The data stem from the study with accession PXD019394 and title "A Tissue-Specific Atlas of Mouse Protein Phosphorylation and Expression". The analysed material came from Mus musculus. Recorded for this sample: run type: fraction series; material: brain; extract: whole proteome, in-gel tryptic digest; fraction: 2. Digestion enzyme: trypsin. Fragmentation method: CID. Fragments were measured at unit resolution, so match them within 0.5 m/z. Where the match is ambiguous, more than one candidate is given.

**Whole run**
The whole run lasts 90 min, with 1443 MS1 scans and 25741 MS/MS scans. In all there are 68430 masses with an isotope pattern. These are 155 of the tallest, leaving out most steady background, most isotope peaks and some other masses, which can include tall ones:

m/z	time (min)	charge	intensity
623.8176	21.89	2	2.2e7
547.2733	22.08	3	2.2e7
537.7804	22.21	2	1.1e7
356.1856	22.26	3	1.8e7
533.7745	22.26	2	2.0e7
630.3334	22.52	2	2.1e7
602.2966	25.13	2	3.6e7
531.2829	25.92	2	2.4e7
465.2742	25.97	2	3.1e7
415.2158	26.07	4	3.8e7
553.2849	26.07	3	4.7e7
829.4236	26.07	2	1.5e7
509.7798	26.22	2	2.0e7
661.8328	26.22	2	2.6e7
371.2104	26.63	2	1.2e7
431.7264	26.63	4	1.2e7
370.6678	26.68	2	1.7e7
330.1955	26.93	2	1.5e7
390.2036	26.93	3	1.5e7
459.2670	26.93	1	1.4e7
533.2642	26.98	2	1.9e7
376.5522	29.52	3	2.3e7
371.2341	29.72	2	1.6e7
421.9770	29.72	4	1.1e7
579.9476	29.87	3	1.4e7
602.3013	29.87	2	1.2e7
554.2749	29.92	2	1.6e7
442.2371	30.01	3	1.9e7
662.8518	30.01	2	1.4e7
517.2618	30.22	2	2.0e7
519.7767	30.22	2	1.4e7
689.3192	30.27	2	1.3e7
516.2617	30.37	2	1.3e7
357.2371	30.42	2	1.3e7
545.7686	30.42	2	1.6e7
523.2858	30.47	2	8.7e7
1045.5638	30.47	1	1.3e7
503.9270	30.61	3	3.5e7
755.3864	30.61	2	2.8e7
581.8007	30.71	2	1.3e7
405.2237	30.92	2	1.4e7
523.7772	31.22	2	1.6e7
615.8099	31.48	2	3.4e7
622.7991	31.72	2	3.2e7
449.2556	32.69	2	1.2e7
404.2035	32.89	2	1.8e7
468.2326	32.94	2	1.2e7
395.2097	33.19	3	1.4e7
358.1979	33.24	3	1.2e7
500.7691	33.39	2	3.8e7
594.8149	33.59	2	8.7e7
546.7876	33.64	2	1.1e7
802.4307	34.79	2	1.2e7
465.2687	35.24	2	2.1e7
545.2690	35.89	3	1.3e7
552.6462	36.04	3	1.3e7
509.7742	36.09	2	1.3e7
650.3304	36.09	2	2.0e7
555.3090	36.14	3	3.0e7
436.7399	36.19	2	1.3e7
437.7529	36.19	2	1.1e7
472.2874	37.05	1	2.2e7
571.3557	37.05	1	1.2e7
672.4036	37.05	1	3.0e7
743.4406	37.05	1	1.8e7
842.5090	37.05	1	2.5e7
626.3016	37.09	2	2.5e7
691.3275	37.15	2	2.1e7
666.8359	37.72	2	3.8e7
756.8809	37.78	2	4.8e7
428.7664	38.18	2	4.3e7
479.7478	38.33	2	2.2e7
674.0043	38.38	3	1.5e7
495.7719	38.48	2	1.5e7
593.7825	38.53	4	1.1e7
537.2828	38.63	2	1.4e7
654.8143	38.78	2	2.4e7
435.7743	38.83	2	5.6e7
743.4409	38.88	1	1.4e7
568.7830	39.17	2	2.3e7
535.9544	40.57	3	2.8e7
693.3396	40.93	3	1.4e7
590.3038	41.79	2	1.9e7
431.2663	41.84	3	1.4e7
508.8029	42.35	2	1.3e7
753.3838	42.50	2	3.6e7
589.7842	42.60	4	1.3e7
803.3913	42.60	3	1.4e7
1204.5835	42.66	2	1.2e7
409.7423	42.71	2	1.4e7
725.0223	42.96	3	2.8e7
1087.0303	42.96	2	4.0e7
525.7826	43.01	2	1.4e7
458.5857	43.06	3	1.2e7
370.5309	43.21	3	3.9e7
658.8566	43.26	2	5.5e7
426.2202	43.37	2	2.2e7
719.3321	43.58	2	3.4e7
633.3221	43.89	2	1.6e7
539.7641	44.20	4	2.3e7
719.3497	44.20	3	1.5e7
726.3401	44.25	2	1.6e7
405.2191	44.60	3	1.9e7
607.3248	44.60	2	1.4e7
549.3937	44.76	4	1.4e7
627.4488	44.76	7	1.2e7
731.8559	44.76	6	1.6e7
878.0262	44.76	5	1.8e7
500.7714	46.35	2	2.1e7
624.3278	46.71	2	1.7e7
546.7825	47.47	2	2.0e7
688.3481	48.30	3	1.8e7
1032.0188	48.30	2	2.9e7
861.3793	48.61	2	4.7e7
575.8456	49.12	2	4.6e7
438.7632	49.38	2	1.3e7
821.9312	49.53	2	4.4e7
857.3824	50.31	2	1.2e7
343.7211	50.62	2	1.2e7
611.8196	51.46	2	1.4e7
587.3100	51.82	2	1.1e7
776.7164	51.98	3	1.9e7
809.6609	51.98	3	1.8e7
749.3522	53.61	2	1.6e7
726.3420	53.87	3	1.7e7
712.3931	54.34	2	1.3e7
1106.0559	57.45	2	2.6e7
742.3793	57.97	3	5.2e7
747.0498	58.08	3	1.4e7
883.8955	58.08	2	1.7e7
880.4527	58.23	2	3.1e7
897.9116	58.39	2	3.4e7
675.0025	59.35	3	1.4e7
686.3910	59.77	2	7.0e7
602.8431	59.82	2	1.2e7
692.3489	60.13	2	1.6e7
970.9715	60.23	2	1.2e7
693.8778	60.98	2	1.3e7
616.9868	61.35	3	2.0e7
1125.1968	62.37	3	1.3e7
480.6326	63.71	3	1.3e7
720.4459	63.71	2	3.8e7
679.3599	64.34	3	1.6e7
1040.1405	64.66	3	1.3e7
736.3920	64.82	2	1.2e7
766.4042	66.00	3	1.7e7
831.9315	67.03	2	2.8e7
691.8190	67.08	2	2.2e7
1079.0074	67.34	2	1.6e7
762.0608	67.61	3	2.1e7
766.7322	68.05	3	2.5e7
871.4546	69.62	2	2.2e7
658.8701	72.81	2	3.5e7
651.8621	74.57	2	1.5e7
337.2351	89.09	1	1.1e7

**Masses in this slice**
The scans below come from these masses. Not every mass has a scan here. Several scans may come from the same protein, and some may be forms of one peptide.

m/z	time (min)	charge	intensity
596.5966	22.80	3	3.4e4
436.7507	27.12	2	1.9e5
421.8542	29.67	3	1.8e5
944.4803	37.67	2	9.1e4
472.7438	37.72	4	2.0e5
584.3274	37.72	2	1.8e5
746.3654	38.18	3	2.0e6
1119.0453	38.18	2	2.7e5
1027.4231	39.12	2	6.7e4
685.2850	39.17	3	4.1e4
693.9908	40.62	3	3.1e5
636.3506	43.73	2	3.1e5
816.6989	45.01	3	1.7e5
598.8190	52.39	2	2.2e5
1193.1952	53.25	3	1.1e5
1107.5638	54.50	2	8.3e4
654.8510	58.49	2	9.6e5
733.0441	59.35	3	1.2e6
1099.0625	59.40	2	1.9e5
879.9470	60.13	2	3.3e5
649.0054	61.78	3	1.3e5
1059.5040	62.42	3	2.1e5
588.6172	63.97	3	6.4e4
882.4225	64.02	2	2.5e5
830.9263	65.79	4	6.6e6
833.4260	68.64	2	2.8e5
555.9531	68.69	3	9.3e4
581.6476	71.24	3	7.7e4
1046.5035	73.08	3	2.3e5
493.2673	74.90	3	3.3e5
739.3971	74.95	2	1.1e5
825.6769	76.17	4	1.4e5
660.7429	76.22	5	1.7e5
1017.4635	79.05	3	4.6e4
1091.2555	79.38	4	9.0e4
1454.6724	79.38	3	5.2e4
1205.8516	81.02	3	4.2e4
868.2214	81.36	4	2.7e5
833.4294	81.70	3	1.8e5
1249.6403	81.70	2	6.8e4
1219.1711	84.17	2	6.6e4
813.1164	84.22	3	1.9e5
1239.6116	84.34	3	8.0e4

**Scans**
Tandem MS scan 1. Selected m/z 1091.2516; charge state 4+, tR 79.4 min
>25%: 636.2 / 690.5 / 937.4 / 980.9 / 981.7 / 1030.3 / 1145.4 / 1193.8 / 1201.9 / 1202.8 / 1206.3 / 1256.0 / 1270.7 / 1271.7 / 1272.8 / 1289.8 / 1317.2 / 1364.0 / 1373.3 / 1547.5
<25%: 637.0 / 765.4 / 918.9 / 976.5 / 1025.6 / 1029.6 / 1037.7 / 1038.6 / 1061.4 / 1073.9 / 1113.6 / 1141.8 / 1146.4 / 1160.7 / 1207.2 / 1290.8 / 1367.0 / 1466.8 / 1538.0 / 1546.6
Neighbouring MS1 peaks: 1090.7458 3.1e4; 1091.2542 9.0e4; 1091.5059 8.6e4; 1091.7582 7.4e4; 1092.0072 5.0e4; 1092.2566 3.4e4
Peptide: FAMDVPVSELAETDENSDPQIISPYEN(+0.98)VPSSSFFSAEPSK
P(correct): 35%
Other contenders: FAMDVPVSELAETDEN(+0.98)SDPQIISPYENVPSSSFFSAEPSK [15%]
The fragments leave the site open.
Assigned peaks for the leading candidate:
y12	1270.7
y12 iso1	1271.7
y18++	980.9
b22++	1201.9
b21++	1145.4
y17++	937.4
b12	1289.8
b28++	1546.6
b9	976.5
y19++	1037.7
b12 iso1	1290.8
y7	765.4
y14-H2O	1466.8
b11	1160.7

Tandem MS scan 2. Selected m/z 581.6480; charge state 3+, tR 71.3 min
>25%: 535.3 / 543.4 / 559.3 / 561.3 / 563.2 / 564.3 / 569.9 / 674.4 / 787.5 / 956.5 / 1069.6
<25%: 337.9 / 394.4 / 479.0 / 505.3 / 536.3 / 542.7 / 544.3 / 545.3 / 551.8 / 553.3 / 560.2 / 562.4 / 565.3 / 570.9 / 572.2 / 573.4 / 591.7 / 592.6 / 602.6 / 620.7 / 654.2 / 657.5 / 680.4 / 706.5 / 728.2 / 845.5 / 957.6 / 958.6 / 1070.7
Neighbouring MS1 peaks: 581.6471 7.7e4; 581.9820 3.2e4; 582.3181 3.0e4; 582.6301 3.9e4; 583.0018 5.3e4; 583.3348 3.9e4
Peptide: LGSLEEDLVLIGNTGGR
P(correct): 60%
Other contenders: none close
Assigned peaks:
y6	561.3
b9	956.5
y7	674.4
b10++	535.3
b10	1069.6
y8	787.5
b10 iso1	1070.7
b11++	591.7
y7++	337.9
b9 iso1	957.6
y6 iso1	562.4
b9++	479.0
b14++	728.2
b12++	620.7
y8++	394.4

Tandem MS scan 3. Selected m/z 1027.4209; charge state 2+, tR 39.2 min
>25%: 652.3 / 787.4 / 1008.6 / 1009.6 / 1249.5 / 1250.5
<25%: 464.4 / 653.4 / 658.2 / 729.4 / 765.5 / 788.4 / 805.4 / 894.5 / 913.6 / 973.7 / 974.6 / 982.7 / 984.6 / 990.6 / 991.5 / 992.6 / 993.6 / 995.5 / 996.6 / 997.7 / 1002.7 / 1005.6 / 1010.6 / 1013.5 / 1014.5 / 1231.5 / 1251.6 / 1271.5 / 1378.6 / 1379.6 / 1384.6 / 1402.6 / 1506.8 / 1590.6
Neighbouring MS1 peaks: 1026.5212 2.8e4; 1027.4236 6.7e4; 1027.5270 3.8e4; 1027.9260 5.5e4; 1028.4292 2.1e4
Peptide: ESESDQEPEEEIGMTSEK
P(correct): 90%
Other contenders: none close
Assigned peaks:
y11	1249.5
y11 iso1	1250.5
y6	652.3
b7-H2O	787.4
y12	1378.6
b7	805.4
y12 iso1	1379.6
y7	765.5
y8	894.5
b12	1402.6
y13	1506.8
b14	1590.6
y11-H2O	1231.5
b12-H2O	1384.6
y4	464.4
y6 iso1	653.4
b11-H2O	1271.5
b6-H2O	658.2
b9-H2O	1013.5

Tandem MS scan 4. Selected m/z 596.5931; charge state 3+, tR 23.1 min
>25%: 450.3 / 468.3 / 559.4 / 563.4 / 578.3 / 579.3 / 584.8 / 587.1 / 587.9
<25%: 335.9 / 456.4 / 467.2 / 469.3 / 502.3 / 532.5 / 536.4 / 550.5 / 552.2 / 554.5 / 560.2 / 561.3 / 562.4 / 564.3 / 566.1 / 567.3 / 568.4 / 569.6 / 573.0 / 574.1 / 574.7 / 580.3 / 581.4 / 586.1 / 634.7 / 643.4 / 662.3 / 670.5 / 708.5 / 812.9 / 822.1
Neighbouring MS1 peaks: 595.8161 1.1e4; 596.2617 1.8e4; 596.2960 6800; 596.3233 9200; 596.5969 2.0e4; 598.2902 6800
Peptide: unknown

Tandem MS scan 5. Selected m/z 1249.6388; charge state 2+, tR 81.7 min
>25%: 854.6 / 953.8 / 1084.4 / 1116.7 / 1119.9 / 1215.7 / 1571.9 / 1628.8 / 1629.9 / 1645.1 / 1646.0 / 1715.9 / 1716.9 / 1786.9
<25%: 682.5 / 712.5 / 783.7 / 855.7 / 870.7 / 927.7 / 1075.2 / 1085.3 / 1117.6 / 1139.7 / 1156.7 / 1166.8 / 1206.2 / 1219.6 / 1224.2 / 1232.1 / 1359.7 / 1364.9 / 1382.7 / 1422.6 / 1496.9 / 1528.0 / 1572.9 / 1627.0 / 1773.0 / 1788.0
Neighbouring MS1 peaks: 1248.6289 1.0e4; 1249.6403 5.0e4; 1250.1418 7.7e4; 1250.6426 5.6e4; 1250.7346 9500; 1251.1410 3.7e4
Peptide: LFAPVALASGPDGSVYVGDFNFVR
P(correct): 99%
Other contenders: none close
Assigned peaks:
y21++	1084.4
y7	854.6
y14	1571.9
y16	1715.9
y15	1628.8
y10	1215.7
y17	1786.9
y9	1116.7
y22++	1119.9
y15 iso1	1629.9
y8	953.8
b17 iso1	1646.0
b17	1645.1
y16 iso1	1716.9
y17 iso1	1788.0
y21-H2O++	1075.2
y5	682.5
y14 iso1	1572.9
b10	927.7
b7	712.5
y12	1359.7
y9 iso1	1117.6
b15-H2O	1364.9
b17-H2O	1627.0
y7 iso1	855.7
b8	783.7
b16-H2O	1528.0
b9	870.7
b12	1139.7

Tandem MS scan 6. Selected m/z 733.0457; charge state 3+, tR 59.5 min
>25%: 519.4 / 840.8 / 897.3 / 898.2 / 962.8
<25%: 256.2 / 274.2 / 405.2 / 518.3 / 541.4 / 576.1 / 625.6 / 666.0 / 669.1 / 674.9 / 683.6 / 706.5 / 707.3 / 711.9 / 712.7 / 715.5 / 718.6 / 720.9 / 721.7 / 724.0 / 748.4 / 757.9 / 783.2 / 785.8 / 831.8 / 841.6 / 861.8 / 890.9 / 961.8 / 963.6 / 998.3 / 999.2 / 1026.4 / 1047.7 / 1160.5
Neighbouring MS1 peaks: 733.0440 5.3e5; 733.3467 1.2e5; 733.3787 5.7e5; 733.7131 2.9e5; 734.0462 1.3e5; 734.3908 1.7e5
Peptide: DSAMIDDTVVIPSHQVSALAK
P(correct): 99%
Other contenders: none close
Assigned peaks:
y17++	897.3
y16++	840.8
y18++	962.8
y10++	519.4
y19++	998.3
y11++	576.1
y19+++ or y13-H2O++	666.0
y12++	625.6
b4	405.2
y15++	783.2
b7	748.4
b5	518.3
b3-H2O	256.2
y13++	674.9
b10	1047.7
b3	274.2
b11	1160.5
b20++	1026.4

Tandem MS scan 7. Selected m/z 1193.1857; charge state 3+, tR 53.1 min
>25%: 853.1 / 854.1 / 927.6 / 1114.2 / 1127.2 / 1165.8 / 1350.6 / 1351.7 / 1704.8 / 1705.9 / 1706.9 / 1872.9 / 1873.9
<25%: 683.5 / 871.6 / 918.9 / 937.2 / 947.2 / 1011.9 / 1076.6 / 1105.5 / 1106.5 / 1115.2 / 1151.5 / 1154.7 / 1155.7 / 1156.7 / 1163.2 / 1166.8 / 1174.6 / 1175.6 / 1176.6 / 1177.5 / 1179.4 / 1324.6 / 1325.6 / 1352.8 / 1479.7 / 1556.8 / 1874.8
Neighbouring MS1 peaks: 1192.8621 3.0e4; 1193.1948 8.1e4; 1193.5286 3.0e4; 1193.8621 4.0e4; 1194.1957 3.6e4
Peptide: YVSSDGTEKEEVTMQGMPQEPVNIEDGDNYSK picked at isotope +1
P(correct): 75%
Other contenders: none close
Assigned peaks:
y15++	853.1
y12	1350.6
y15	1704.8
b17	1872.9
y12 iso1	1351.7
y15 iso1	1705.9
y20++	1127.2
b20++	1114.2
b17 iso1	1873.9
y8	927.6
y10	1154.7
b16++	871.6
b24++	1325.6
y19++ or y29+++	1076.6
b17++	937.2
y10 iso1	1155.7
y13	1479.7
b14	1556.8
b12	1324.6
y16++	918.9
y6	683.5
y17++	947.2

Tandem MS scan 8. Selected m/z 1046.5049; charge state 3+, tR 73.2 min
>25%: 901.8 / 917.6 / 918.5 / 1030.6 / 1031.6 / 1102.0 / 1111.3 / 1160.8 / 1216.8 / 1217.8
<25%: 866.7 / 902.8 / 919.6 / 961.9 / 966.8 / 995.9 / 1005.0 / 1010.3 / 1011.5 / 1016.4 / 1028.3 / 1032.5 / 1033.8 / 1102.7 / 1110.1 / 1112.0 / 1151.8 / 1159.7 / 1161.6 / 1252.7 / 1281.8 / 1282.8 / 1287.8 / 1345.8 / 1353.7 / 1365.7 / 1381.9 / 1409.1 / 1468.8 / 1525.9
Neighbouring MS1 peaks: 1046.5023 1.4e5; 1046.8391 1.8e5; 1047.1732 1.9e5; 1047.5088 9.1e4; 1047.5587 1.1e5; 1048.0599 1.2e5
Peptide: SYAEIEQTITLDHSEGFSVLPDELC(+71.04)AAK
P(correct): 35%
Other contenders: none close
Assigned peaks:
y8	917.6
b20++	1111.3
y9	1030.6
y8 iso1	918.5
y9 iso1	1031.6
y11	1216.8
y27++	1525.9
b23++	1281.8
b17++	961.9
y23++	1287.8
y12-H2O	1345.8
y25++	1409.1
b18++	1005.0

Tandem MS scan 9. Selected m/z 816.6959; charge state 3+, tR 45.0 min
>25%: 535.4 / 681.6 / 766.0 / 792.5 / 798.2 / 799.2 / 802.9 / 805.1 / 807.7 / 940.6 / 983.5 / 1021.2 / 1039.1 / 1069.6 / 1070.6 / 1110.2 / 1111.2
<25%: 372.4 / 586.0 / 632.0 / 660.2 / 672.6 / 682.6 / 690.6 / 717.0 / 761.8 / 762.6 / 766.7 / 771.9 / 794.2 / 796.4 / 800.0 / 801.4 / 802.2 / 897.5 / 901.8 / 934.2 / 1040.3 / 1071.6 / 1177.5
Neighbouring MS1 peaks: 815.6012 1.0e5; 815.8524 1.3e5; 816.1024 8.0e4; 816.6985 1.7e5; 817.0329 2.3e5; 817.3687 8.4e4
Peptide: TQDQQEYYVTTPGAEVEDPQK with a sodium ion in place of a proton (+21.982 Da) (unlocalised)
P(correct): 40%
Other contenders: none close
Assigned peaks:
y19++	1110.2
y10	1069.6
y10++	535.4
b11-H2O++	681.6
b18++	1039.1
y10 iso1	1070.6
b14++	802.9
y3	372.4
b9	1177.5
b11++	690.6
y11++	586.0

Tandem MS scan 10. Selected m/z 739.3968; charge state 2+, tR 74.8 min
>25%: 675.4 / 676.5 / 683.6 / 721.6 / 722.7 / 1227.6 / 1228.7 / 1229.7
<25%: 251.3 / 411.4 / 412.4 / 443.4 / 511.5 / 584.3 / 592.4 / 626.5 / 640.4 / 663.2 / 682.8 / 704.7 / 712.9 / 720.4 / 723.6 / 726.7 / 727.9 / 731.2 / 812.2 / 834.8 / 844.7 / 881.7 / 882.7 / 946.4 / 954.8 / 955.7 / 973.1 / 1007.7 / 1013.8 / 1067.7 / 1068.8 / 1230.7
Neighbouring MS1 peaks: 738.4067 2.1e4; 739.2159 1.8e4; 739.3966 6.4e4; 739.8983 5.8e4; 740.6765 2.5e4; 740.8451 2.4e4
Peptide: IHC(+57.02)LDILFAFTK
P(correct): 90%
Other contenders: none close
Assigned peaks:
y10	1227.6
y8	954.8
b3	411.4
y6	726.7
y9	1067.7
b2	251.3
y8 iso1	955.7

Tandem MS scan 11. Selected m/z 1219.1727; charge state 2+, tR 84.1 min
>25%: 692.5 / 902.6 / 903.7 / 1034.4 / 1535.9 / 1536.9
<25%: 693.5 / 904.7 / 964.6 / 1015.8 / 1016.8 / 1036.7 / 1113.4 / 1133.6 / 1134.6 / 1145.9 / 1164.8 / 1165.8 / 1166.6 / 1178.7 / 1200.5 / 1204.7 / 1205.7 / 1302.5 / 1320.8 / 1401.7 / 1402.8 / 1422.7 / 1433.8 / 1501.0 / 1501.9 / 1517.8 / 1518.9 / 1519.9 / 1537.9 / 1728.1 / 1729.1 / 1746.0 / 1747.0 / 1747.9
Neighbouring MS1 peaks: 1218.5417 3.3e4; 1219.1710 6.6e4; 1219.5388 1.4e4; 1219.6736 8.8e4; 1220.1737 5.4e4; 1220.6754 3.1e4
Peptide: GTIVPELQVVQEEIPIPSSFVR
P(correct): 90%
Other contenders: none close
Assigned peaks:
y8	902.6
y6	692.5
y8 iso1	903.7
b14	1535.9
y18++	1034.4
b14 iso1	1536.9
b16	1746.0
b14-H2O	1517.8
b16 iso1	1747.0
y6 iso1	693.5
b14-H2O iso1	1518.9
y9	1015.8
b11	1164.8
y12	1401.7
y13	1501.0
b16-NH3	1729.1
b11 iso1	1165.8
y9 iso1	1016.8
b13	1422.7
y13 iso1	1501.9
y12 iso1	1402.8
b10	1036.7

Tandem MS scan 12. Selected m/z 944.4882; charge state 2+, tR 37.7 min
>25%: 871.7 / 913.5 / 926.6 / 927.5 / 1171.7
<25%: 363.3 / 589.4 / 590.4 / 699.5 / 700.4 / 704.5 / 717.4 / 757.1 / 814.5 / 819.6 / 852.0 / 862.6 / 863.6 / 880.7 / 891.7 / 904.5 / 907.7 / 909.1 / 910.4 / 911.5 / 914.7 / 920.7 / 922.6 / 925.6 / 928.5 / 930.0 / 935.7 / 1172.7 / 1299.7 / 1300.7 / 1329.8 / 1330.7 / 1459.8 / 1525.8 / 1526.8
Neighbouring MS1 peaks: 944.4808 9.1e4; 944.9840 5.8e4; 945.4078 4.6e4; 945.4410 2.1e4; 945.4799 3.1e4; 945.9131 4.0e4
Peptide: GKEDEGTPIKEDIITDK
P(correct): 90%
Other contenders: none close
Assigned peaks:
b16++	871.7
y10	1171.7
p-H2O++	935.7
y10 iso1	1172.7
b12	1299.7
b14	1525.8
b7-H2O	699.5
y5	589.4
b7	717.4
b9-NH3	910.4
b14 iso1	1526.8
y12	1329.8
b12 iso1	1300.7
y15++	852.0
b8	814.5
y12 iso1	1330.7
y3	363.3
y6	704.5

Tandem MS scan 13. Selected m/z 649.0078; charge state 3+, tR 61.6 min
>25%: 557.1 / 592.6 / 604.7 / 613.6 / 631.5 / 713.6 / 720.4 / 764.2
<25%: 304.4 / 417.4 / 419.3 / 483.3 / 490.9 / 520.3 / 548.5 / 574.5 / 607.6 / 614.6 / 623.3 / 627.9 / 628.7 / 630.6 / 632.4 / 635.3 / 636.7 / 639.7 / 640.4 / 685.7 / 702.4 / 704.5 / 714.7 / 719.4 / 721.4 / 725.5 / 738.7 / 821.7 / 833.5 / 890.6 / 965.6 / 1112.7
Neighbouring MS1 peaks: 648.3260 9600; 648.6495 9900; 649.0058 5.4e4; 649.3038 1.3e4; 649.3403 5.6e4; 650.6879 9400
Peptide: AISVSHSGLLFIAETDER
P(correct): 90%
Other contenders: none close
Assigned peaks:
b12++	613.6
y6	720.4
y5-H2O	631.5
b11++	557.1
b12-H2O++	604.7
b15++	764.2
b14++	713.6
y6 iso1	721.4
y4	520.3
y3	419.3
y7	833.5
y2	304.4
b11	1112.7
y6-H2O	702.4
y8++ or y13-H2O+++	490.9
b16++	821.7
y7++	417.4
b10	965.6
b10++	483.3
b14-H2O++	704.5

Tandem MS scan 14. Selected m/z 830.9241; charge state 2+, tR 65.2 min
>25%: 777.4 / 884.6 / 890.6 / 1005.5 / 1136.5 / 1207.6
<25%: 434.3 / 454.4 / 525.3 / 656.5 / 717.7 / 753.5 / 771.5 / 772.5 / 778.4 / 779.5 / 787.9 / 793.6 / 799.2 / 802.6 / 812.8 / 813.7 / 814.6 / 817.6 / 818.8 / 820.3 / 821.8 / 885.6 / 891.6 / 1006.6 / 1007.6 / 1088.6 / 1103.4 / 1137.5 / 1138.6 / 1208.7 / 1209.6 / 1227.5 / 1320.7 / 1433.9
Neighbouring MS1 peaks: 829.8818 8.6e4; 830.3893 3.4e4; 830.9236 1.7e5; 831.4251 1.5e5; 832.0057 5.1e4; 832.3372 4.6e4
Peptide: VQLIAMDLPM(+15.99)VSGDR
P(correct): 99%
Other contenders: none close
Assigned peaks:
y7	777.4
y11	1207.6
y9	1005.5
b8	884.6
y10	1136.5
y8	890.6
y7 iso1	778.4
b7	771.5
y10 iso1	1137.5
y11 iso1	1208.7
y9 iso1	1006.6
b6	656.5
y4	434.3
b7-H2O	753.5
y13++	717.7
b8 iso1	885.6
y13	1433.9
y8 iso1	891.6
b7 iso1	772.5
y12	1320.7
b5	525.3
b4	454.4

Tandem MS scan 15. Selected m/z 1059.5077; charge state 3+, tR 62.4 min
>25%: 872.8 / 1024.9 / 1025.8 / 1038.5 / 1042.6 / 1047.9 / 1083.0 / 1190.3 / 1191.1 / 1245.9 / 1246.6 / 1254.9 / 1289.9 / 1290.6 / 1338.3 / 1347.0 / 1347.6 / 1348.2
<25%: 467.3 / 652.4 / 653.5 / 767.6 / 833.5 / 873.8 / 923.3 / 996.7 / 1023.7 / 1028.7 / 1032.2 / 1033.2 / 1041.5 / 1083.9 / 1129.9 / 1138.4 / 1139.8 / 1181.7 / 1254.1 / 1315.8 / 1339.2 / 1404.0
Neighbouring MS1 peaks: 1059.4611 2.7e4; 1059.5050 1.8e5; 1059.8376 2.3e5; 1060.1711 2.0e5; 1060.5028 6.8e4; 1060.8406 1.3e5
Peptide: EGANINAQSQN(+0.98)GFTPLYM(+15.99)AAQENHIDVVK
P(correct): 55%
Other contenders: EGANINAQSQNGFTPLYM(+15.99)AAQEN(+0.98)HIDVVK [20%]; EGANINAQSQNGFTPLYM(+15.99)AAQ(+0.98)ENHIDVVK [10%]
The fragments leave the site open.
Assigned peaks for the leading candidate:
y24++	1347.0
y21++	1190.3
y15++	872.8
y23++	1289.9
y19++	1083.0
y18++	1024.9
b7-H2O	652.4
y16++	923.3
y22++	1254.1
y17++	996.7
b5-H2O	467.3
y13++	767.6

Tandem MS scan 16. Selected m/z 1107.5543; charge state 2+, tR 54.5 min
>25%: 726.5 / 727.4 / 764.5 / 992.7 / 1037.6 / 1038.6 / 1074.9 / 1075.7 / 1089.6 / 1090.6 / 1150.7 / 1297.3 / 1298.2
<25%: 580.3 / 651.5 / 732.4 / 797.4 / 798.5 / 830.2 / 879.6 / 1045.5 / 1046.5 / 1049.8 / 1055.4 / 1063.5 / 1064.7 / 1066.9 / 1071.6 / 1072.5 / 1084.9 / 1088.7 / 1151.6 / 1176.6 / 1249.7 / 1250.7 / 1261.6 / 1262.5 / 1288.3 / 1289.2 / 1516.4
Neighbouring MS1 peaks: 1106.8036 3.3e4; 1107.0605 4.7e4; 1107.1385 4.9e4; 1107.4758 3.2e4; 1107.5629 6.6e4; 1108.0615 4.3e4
Peptide: DSAM(+15.99)IDDTVVIPSHQVSALAK picked at isotope +1
P(correct): 50%
Other contenders: DSAM(+15.99)IDDTVVIPSHQ(+0.98)VSALAK [35%]
Deamidation and a 13C precursor both add about 1 Da.
Assigned peaks for the leading candidate:
y10	1037.6
y10 iso1	1038.6
b7	764.5
y11	1150.7
y11 iso1	1151.6
b10	1063.5
y12	1249.7
y12 iso1	1250.7
y20++	1049.8
b10-H2O	1045.5
b10 iso1	1064.7
b11	1176.6

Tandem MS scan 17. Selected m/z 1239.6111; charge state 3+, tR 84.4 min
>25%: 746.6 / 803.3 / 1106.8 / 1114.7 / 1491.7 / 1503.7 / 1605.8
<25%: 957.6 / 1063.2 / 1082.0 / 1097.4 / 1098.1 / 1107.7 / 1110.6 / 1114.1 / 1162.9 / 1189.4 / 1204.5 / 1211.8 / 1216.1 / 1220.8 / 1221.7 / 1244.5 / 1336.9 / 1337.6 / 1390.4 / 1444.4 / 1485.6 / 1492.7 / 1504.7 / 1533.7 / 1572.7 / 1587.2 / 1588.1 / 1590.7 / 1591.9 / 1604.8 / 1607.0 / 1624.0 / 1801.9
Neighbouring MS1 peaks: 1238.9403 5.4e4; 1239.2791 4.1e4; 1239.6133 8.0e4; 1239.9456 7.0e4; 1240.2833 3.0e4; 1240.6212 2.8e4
Peptide: IVADAPSC(+57.02)DISNFISPNPIVLPSPLTSFGGSC(+57.02)PER picked at isotope +2
P(correct): 55%
Other contenders: none close
Assigned peaks:
y21++	1106.8
y15++	803.3
b14	1503.7
y14	1491.7
y14++	746.6
y15 iso1	1605.8
b14 iso1	1504.7
y20++	1063.2
b23++	1204.5
y15	1604.8
y18++	957.6
y14 iso1	1492.7
b17	1801.9
y10	1097.4
b15-H2O	1572.7
b14-H2O	1485.6
b15	1590.7

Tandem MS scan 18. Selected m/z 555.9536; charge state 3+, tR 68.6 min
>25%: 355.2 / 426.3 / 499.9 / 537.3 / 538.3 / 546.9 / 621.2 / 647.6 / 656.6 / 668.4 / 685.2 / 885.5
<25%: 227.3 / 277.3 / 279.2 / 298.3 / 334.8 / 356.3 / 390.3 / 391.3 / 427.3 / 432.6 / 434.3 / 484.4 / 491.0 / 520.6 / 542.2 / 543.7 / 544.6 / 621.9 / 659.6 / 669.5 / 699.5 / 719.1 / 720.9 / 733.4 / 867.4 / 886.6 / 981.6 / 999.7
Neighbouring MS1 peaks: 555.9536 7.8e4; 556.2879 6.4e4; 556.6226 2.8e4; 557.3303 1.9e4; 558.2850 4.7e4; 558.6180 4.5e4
Peptide: EGQVDVASVLLEAGAAH
P(correct): 90%
Other contenders: none close
Assigned peaks:
b13++	656.6
y6-H2O	537.3
y4	355.2
b10++	499.9
b12++	621.2
b14++	685.2
y7	668.4
y5	426.3
b13-H2O++	647.6
b9	885.5
y3	298.3
y7 iso1	669.5
b7	699.5
y5 iso1	427.3
y7++	334.8
b9 iso1	886.6
b10-H2O++	491.0
y10++	484.4
y2	227.3
y4 iso1	356.3
b10-NH3	981.6
b9-H2O++	434.3

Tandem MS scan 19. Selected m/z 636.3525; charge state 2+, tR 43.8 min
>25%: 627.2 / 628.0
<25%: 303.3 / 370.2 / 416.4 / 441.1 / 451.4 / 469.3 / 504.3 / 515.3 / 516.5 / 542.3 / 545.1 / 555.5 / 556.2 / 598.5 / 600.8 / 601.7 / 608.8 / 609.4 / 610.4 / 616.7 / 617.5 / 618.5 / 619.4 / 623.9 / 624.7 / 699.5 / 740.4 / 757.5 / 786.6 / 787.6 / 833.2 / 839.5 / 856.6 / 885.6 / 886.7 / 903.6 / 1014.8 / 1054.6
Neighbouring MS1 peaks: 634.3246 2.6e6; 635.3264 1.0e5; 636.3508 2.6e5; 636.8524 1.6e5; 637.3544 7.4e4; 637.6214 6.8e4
Peptide: QEEVSAIVIQR
P(correct): 99%
Other contenders: none close
Assigned peaks:
p-H2O++	627.2
y4	515.3
y7	786.6
y3	416.4
b7-NH3	740.4
y6	699.5
b4-NH3	469.3
b8-NH3	839.5
y7 iso1	787.6
y4 iso1	516.5
y9	1014.8
b3-NH3	370.2
y8	885.6
b7	757.5
b8	856.6
y2	303.3

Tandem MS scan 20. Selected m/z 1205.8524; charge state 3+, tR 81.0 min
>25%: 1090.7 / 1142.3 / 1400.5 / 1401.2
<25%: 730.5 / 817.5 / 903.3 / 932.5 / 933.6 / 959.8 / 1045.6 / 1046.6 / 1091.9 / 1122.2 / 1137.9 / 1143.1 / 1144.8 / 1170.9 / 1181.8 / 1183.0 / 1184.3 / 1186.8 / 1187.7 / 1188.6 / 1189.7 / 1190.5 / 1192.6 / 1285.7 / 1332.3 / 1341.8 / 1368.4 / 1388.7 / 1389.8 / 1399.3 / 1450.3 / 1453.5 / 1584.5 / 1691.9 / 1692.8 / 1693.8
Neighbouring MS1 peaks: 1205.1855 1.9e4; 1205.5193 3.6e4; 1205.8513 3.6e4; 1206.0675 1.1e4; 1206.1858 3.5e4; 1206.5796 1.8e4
Peptide: EHFC(+57.02)DYTEDELNEILNGM(+15.99)DEVLDSPEDLEK picked at isotope +1
P(correct): 50%
Other contenders: EHFC(+57.02)DYTEDELNEILN(+0.98)GM(+15.99)DEVLDSPEDLEK [10%]
Deamidation and a 13C precursor both add about 1 Da.
Assigned peaks for the leading candidate:
y9	1045.6
y7	817.5
y8	932.5
b21++	1285.7
y9 iso1	1046.6
y12	1388.7
y12 iso1	1389.8
y10	1144.8
y8 iso1	933.6
y6	730.5

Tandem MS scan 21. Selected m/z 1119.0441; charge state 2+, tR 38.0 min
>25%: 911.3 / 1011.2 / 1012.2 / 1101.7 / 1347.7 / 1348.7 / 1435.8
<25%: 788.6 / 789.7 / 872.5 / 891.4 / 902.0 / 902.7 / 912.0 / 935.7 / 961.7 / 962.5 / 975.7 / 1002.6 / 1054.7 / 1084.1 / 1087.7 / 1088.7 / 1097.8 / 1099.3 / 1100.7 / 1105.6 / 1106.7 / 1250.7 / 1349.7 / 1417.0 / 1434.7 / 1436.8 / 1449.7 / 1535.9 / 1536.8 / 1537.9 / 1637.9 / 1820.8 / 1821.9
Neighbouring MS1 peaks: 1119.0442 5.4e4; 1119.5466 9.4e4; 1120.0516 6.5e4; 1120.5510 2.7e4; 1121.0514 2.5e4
Peptide: TDVTPSTTSPPSYDSVTKPEK
P(correct): 99%
Other contenders: none close
Assigned peaks:
y12	1347.7
y17++	911.3
y12 iso1	1348.7
y19++	1011.2
y13	1434.7
y18++	961.7
y7	788.6
y17 iso1	1821.9
y17	1820.8
b14	1449.7
y14	1535.9
y17-H2O++	902.0
y7 iso1	789.7
b9-H2O	872.5
y11	1250.7

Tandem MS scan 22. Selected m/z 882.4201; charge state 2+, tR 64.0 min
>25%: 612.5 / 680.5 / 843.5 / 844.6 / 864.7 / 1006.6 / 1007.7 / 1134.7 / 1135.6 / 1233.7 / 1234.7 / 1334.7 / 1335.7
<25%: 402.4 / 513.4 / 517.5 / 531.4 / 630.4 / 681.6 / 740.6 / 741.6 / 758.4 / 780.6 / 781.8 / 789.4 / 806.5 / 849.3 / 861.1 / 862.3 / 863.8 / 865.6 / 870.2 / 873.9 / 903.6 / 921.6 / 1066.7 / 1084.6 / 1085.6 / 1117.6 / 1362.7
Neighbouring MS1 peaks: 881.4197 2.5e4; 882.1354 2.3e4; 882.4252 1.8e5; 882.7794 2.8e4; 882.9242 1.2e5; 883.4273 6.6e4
Peptide: VSGWTVQYYYDGLGR
P(correct): 99%
Other contenders: none close
Assigned peaks:
y9	1134.7
y8	1006.6
y7	843.5
y9 iso1	1135.6
y6	680.5
y11	1334.7
y8 iso1	1007.7
y10	1233.7
y11 iso1	1335.7
b6-H2O	612.5
y7 iso1	844.6
y10 iso1	1234.7
y4	402.4
y5	517.5
b6	630.4
b7	758.4
y13++	789.4
b8-H2O	903.6
b7-H2O	740.6
y9-NH3	1117.6
b9	1084.6
y6 iso1	681.6
b5-H2O	513.4
b8	921.6
b5	531.4
y13-H2O++	780.6
b9-H2O	1066.7
b9 iso1	1085.6
b11	1362.7
p-H2O++	873.9

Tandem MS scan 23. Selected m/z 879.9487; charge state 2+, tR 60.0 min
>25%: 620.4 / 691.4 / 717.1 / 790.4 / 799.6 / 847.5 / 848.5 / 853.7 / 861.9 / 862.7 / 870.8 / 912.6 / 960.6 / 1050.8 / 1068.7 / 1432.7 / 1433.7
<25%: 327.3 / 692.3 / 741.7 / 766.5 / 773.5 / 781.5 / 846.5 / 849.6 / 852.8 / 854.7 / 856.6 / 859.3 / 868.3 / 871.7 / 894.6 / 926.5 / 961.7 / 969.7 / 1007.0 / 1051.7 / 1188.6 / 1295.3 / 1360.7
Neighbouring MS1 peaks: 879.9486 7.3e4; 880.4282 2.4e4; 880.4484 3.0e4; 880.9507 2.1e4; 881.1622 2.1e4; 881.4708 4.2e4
Peptide: EGIVTADIIGVANEDSR
P(correct): 90%
Other contenders: none close
Assigned peaks:
y8	847.5
y6	691.4
y8 iso1	848.5
y9	960.6
y7	790.4
p-H2O++	870.8
y5	620.4
b11	1068.7
b9	912.6
b8	799.6
y13	1360.7
y7-NH3	773.5
y11	1188.6
b8-H2O	781.5
y6 iso1	692.3
y9 iso1	961.7
b10	969.7
b9-H2O	894.6

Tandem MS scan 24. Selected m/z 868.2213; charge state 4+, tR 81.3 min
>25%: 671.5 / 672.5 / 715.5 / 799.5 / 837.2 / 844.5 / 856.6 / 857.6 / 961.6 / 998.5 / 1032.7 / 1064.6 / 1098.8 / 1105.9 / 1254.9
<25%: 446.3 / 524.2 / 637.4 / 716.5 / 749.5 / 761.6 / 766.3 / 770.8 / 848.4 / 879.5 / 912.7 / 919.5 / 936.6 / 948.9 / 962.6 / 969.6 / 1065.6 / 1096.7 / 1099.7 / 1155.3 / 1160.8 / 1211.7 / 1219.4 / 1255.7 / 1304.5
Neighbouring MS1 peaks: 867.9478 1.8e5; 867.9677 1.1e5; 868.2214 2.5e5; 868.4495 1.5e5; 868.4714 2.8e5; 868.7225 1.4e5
Peptide: IKQDSNLIGPEGGVLSSTVVSQVQAVFPEGALTK picked at isotope +1
P(correct): 85%
Other contenders: none close
Assigned peaks:
y16++	837.2
y7	715.5
b22++	1105.9
b7	799.5
y9	961.6
b20++	998.5
b25++	1254.9
y10	1032.7
y8-H2O	844.5
y7 iso1	716.5
b26++	1304.5
b8	912.7
b19++	948.9
b9	969.6
b22-H2O++	1096.7
y11	1160.8
y9 iso1	962.6
b23++	1155.3
b15++	761.6
b17++	848.4
b24++	1219.4

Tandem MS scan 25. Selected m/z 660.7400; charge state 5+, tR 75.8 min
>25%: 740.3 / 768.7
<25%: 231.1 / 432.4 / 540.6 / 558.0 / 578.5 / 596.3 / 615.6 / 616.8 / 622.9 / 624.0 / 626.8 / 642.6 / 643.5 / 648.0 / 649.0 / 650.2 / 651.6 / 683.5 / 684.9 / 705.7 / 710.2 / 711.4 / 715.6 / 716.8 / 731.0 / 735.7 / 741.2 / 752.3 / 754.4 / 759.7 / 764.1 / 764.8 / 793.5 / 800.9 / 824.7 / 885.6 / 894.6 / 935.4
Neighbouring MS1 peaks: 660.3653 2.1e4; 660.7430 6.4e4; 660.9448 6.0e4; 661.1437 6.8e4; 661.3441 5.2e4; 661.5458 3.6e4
Peptide: TEIVQLLLQHMAHPDAATTN(+0.98)GYTPLHISAR
P(correct): 25%
Other contenders: none close
Assigned peaks:
y7	793.5
y8	894.6
b2	231.1

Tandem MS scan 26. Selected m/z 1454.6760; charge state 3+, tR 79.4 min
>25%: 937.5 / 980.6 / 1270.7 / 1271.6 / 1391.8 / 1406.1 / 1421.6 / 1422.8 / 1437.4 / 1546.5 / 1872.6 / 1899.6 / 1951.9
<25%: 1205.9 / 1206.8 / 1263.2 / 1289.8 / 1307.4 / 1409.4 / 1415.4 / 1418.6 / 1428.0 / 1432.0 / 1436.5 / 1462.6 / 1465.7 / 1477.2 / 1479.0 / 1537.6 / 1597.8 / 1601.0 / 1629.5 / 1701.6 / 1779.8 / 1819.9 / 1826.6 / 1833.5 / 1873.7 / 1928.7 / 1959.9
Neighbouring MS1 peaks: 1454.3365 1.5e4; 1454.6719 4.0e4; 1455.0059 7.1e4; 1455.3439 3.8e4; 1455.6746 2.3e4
Peptide: FAMDVPVSELAETDENSDPQIISPYENVPSSSFFSAEPSK picked at isotope +1
P(correct): 40%
Other contenders: FAMDVPVSELAETDENSDPQIISPYEN(+0.98)VPSSSFFSAEPSK [10%]; FAMDVPVSELAETDEN(+0.98)SDPQIISPYENVPSSSFFSAEPSK [5%]
Assigned peaks for the leading candidate:
y12	1270.7
y18++	980.6
b28++	1546.5
y35++	1899.6
y12 iso1	1271.6
b34++ or y17	1872.6
y22++	1205.9
b30-H2O++	1629.5
y27-H2O++	1477.2
y18	1959.9
y24++	1307.4
y14-H2O	1465.7
b12	1289.8
y29++	1601.0

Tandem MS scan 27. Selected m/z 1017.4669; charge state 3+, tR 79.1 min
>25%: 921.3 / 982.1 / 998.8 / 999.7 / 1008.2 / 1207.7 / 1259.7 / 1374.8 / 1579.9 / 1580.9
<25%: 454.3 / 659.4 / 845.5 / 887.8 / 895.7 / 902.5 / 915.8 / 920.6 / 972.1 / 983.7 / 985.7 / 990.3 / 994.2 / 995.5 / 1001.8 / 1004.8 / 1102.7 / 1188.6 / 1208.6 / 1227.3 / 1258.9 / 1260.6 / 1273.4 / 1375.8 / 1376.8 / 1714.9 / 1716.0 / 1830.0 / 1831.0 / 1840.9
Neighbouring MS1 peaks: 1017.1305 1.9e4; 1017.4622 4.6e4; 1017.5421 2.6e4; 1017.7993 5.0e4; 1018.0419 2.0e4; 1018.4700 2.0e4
Peptide: not identified

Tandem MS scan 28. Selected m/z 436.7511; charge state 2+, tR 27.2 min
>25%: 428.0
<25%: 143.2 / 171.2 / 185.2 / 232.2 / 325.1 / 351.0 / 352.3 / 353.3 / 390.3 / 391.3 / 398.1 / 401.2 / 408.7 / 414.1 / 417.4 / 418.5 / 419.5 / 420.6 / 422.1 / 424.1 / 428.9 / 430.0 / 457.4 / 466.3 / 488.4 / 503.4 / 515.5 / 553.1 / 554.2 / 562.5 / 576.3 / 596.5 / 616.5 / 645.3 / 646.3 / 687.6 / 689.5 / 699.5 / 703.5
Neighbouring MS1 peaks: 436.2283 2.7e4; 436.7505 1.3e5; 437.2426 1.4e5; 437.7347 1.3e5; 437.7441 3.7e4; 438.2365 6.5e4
Peptide: QQLLGTGR
P(correct): 80%
Other contenders: none close
Assigned peaks:
p-H2O++	428.0
y4	390.3
b3-H2O	352.3
b4-NH3	466.3
y6	616.5
y5	503.4
y4 iso1	391.3
y2	232.2

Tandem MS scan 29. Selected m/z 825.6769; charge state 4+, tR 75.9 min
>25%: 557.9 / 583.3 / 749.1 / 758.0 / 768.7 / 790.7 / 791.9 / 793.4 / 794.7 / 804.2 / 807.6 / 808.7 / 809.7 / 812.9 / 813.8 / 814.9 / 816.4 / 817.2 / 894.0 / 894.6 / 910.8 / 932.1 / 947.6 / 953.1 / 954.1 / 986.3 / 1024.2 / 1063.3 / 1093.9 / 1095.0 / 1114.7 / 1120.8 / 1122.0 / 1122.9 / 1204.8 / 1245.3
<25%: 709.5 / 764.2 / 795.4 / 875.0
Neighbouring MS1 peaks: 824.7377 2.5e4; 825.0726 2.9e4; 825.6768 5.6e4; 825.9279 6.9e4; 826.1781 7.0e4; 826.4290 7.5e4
Peptide: TEIVQLLLQHMAHPDAATTN(+0.98)GYTPLHISAR
P(correct): 75%
Other contenders: none close
Assigned peaks:
y7	793.4
b21++	1122.0
b20++	1093.9
y28+++	1024.2
y20++	1063.3
b8 or y25+++	910.8
y8	894.6
y5	583.3
y10	1114.7
b13++	758.0
b23-H2O++	1245.3
y20+++	709.5

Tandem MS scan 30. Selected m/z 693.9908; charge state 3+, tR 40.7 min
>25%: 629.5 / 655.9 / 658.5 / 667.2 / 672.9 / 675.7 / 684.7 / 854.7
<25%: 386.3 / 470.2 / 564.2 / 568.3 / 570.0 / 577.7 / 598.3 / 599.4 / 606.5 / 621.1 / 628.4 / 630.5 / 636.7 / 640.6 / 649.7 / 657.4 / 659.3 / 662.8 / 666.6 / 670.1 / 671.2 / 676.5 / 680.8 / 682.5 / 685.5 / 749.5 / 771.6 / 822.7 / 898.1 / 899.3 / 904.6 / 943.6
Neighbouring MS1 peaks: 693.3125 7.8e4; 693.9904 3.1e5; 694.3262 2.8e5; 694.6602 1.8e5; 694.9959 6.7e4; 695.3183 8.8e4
Peptide: N(+0.98)GLSPLHM(+15.99)AAQGDHVEC(+57.02)VK
P(correct): 70%
Other contenders: none close
Assigned peaks:
y15++	854.7
y16++	898.1
y13++	749.5
y12++	680.8
y6++	386.3
y8	943.6
b5	470.2

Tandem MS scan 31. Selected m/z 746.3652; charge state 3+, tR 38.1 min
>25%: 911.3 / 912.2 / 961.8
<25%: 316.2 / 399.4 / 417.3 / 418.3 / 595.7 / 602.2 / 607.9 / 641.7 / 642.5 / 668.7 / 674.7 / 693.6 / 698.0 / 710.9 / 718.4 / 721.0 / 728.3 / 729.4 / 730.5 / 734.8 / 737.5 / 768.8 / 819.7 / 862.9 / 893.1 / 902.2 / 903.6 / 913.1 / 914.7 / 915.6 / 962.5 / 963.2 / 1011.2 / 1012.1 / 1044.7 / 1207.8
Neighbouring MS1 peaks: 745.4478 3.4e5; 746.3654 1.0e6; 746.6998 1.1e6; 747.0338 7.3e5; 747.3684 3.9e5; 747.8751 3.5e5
Same neutral mass as scan 21, in a different charge state and at about the same time. The peaks in common include scan 21's y17++, y18++ and y19++.
Peptide: TDVTPSTTSPPSYDSVTKPEK
P(correct): 90%
Other contenders: none close
Assigned peaks:
y17++	911.3
y18++	961.8
y19++	1011.2
b4	417.3
y17+++	607.9
b4-H2O	399.4
b4 iso1	418.3

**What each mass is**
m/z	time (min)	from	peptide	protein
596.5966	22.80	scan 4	unknown	-
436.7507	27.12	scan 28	QQLLGTGR (uncertain)	Tenm1, if the peptide is right
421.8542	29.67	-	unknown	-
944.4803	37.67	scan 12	GKEDEGTPIKEDIITDK	Scn2a
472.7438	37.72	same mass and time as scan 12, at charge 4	GKEDEGTPIKEDIITDK	Scn2a
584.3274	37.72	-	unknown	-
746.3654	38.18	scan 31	TDVTPSTTSPPSYDSVTKPEK	Scn2a
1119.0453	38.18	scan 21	TDVTPSTTSPPSYDSVTKPEK	Scn2a
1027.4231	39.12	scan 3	ESESDQEPEEEIGMTSEK	Ank2
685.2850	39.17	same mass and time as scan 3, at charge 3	ESESDQEPEEEIGMTSEK	Ank2
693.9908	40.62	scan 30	N(+0.98)GLSPLHM(+15.99)AAQGDHVEC(+57.02)VK (uncertain)	Ank2, if the peptide is right
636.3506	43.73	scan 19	QEEVSAIVIQR	Scn2a
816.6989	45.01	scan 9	TQDQQEYYVTTPGAEVEDPQK plus a sodium ion in place of a proton (+21.982 Da), site not determined (only a guess)	Ank2, if the peptide is right
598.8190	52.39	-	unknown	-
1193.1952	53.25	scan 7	YVSSDGTEKEEVTMQGMPQEPVNIEDGDNYSK picked at isotope +1 (uncertain)	Ank2, if the peptide is right
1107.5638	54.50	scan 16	DSAM(+15.99)IDDTVVIPSHQVSALAK picked at isotope +1 (uncertain)	Ank2
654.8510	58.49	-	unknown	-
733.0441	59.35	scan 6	DSAMIDDTVVIPSHQVSALAK	Ank2
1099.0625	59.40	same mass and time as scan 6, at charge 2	DSAMIDDTVVIPSHQVSALAK	Ank2
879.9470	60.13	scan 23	EGIVTADIIGVANEDSR	Tenm1
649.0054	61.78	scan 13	AISVSHSGLLFIAETDER	Tenm1
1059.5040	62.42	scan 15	EGANINAQSQN(+0.98)GFTPLYM(+15.99)AAQENHIDVVK (site uncertain)	Ank2
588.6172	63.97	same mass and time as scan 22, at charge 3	VSGWTVQYYYDGLGR	Tenm1
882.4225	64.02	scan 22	VSGWTVQYYYDGLGR	Tenm1
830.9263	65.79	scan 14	VQLIAMDLPM(+15.99)VSGDR	Scn2a (or a close relative)
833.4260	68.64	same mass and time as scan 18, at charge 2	EGQVDVASVLLEAGAAH	Ank2
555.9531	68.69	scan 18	EGQVDVASVLLEAGAAH	Ank2
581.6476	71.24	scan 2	LGSLEEDLVLIGNTGGR (uncertain)	Tenm1, if the peptide is right
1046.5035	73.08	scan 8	SYAEIEQTITLDHSEGFSVLPDELC(+71.04)AAK (only a guess)	Ank2, if the peptide is right
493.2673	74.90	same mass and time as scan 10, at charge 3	IHC(+57.02)LDILFAFTK	Scn2a (or a close relative)
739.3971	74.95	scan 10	IHC(+57.02)LDILFAFTK	Scn2a (or a close relative)
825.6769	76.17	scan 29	TEIVQLLLQHMAHPDAATTN(+0.98)GYTPLHISAR (uncertain)	Ank2, if the peptide is right
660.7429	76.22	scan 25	TEIVQLLLQHMAHPDAATTN(+0.98)GYTPLHISAR (only a guess)	Ank2, if the peptide is right
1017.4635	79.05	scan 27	unknown	-
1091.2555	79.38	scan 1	FAMDVPVSELAETDENSDPQIISPYEN(+0.98)VPSSSFFSAEPSK (only a guess)	Ank2, if the peptide is right
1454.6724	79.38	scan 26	FAMDVPVSELAETDENSDPQIISPYENVPSSSFFSAEPSK picked at isotope +1 (only a guess)	Ank2, if the peptide is right
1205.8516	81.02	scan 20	EHFC(+57.02)DYTEDELNEILNGM(+15.99)DEVLDSPEDLEK picked at isotope +1 (only a guess)	Ank2, if the peptide is right
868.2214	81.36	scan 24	IKQDSNLIGPEGGVLSSTVVSQVQAVFPEGALTK picked at isotope +1	Ank2
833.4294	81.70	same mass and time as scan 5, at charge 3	LFAPVALASGPDGSVYVGDFNFVR	Tenm1
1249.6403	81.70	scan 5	LFAPVALASGPDGSVYVGDFNFVR	Tenm1
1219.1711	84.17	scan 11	GTIVPELQVVQEEIPIPSSFVR	Tenm1
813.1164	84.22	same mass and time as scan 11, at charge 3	GTIVPELQVVQEEIPIPSSFVR	Tenm1
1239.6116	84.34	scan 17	IVADAPSC(+57.02)DISNFISPNPIVLPSPLTSFGGSC(+57.02)PER picked at isotope +2 (uncertain)	Tenm1, if the peptide is right

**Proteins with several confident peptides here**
- Scans 3, 6, 15, 16, 18 and 24: 5 peptides of Ankyrin-2 (Ank2, Q8C8R3). These scans cover residues 119-147, 540-556, 918-938, 1124-1157 and 1425-1442 of its 3898 residues. Scans 1, 7, 8, 9, 20, 25, 26, 29 and 30 may belong here too.
- Scans 5, 11, 13, 22 and 23: 5 peptides of Teneurin-1 (Tenm1, Q9WTS4). These scans cover residues 1003-1024, 1193-1216, 1436-1453, 2247-2261 and 2538-2554 of its 2731 residues. Scans 2, 17 and 28 may belong here too.
- Scans 10, 12, 14, 19, 21 and 31: 5 peptides of Sodium channel protein type 2 subunit alpha (Scn2a, B1AWN6). These scans cover residues 1838-1864, 1905-1915, 1938-1954 and 1964-1984 of its 2006 residues. 2 of the peptides could also come from a close relative.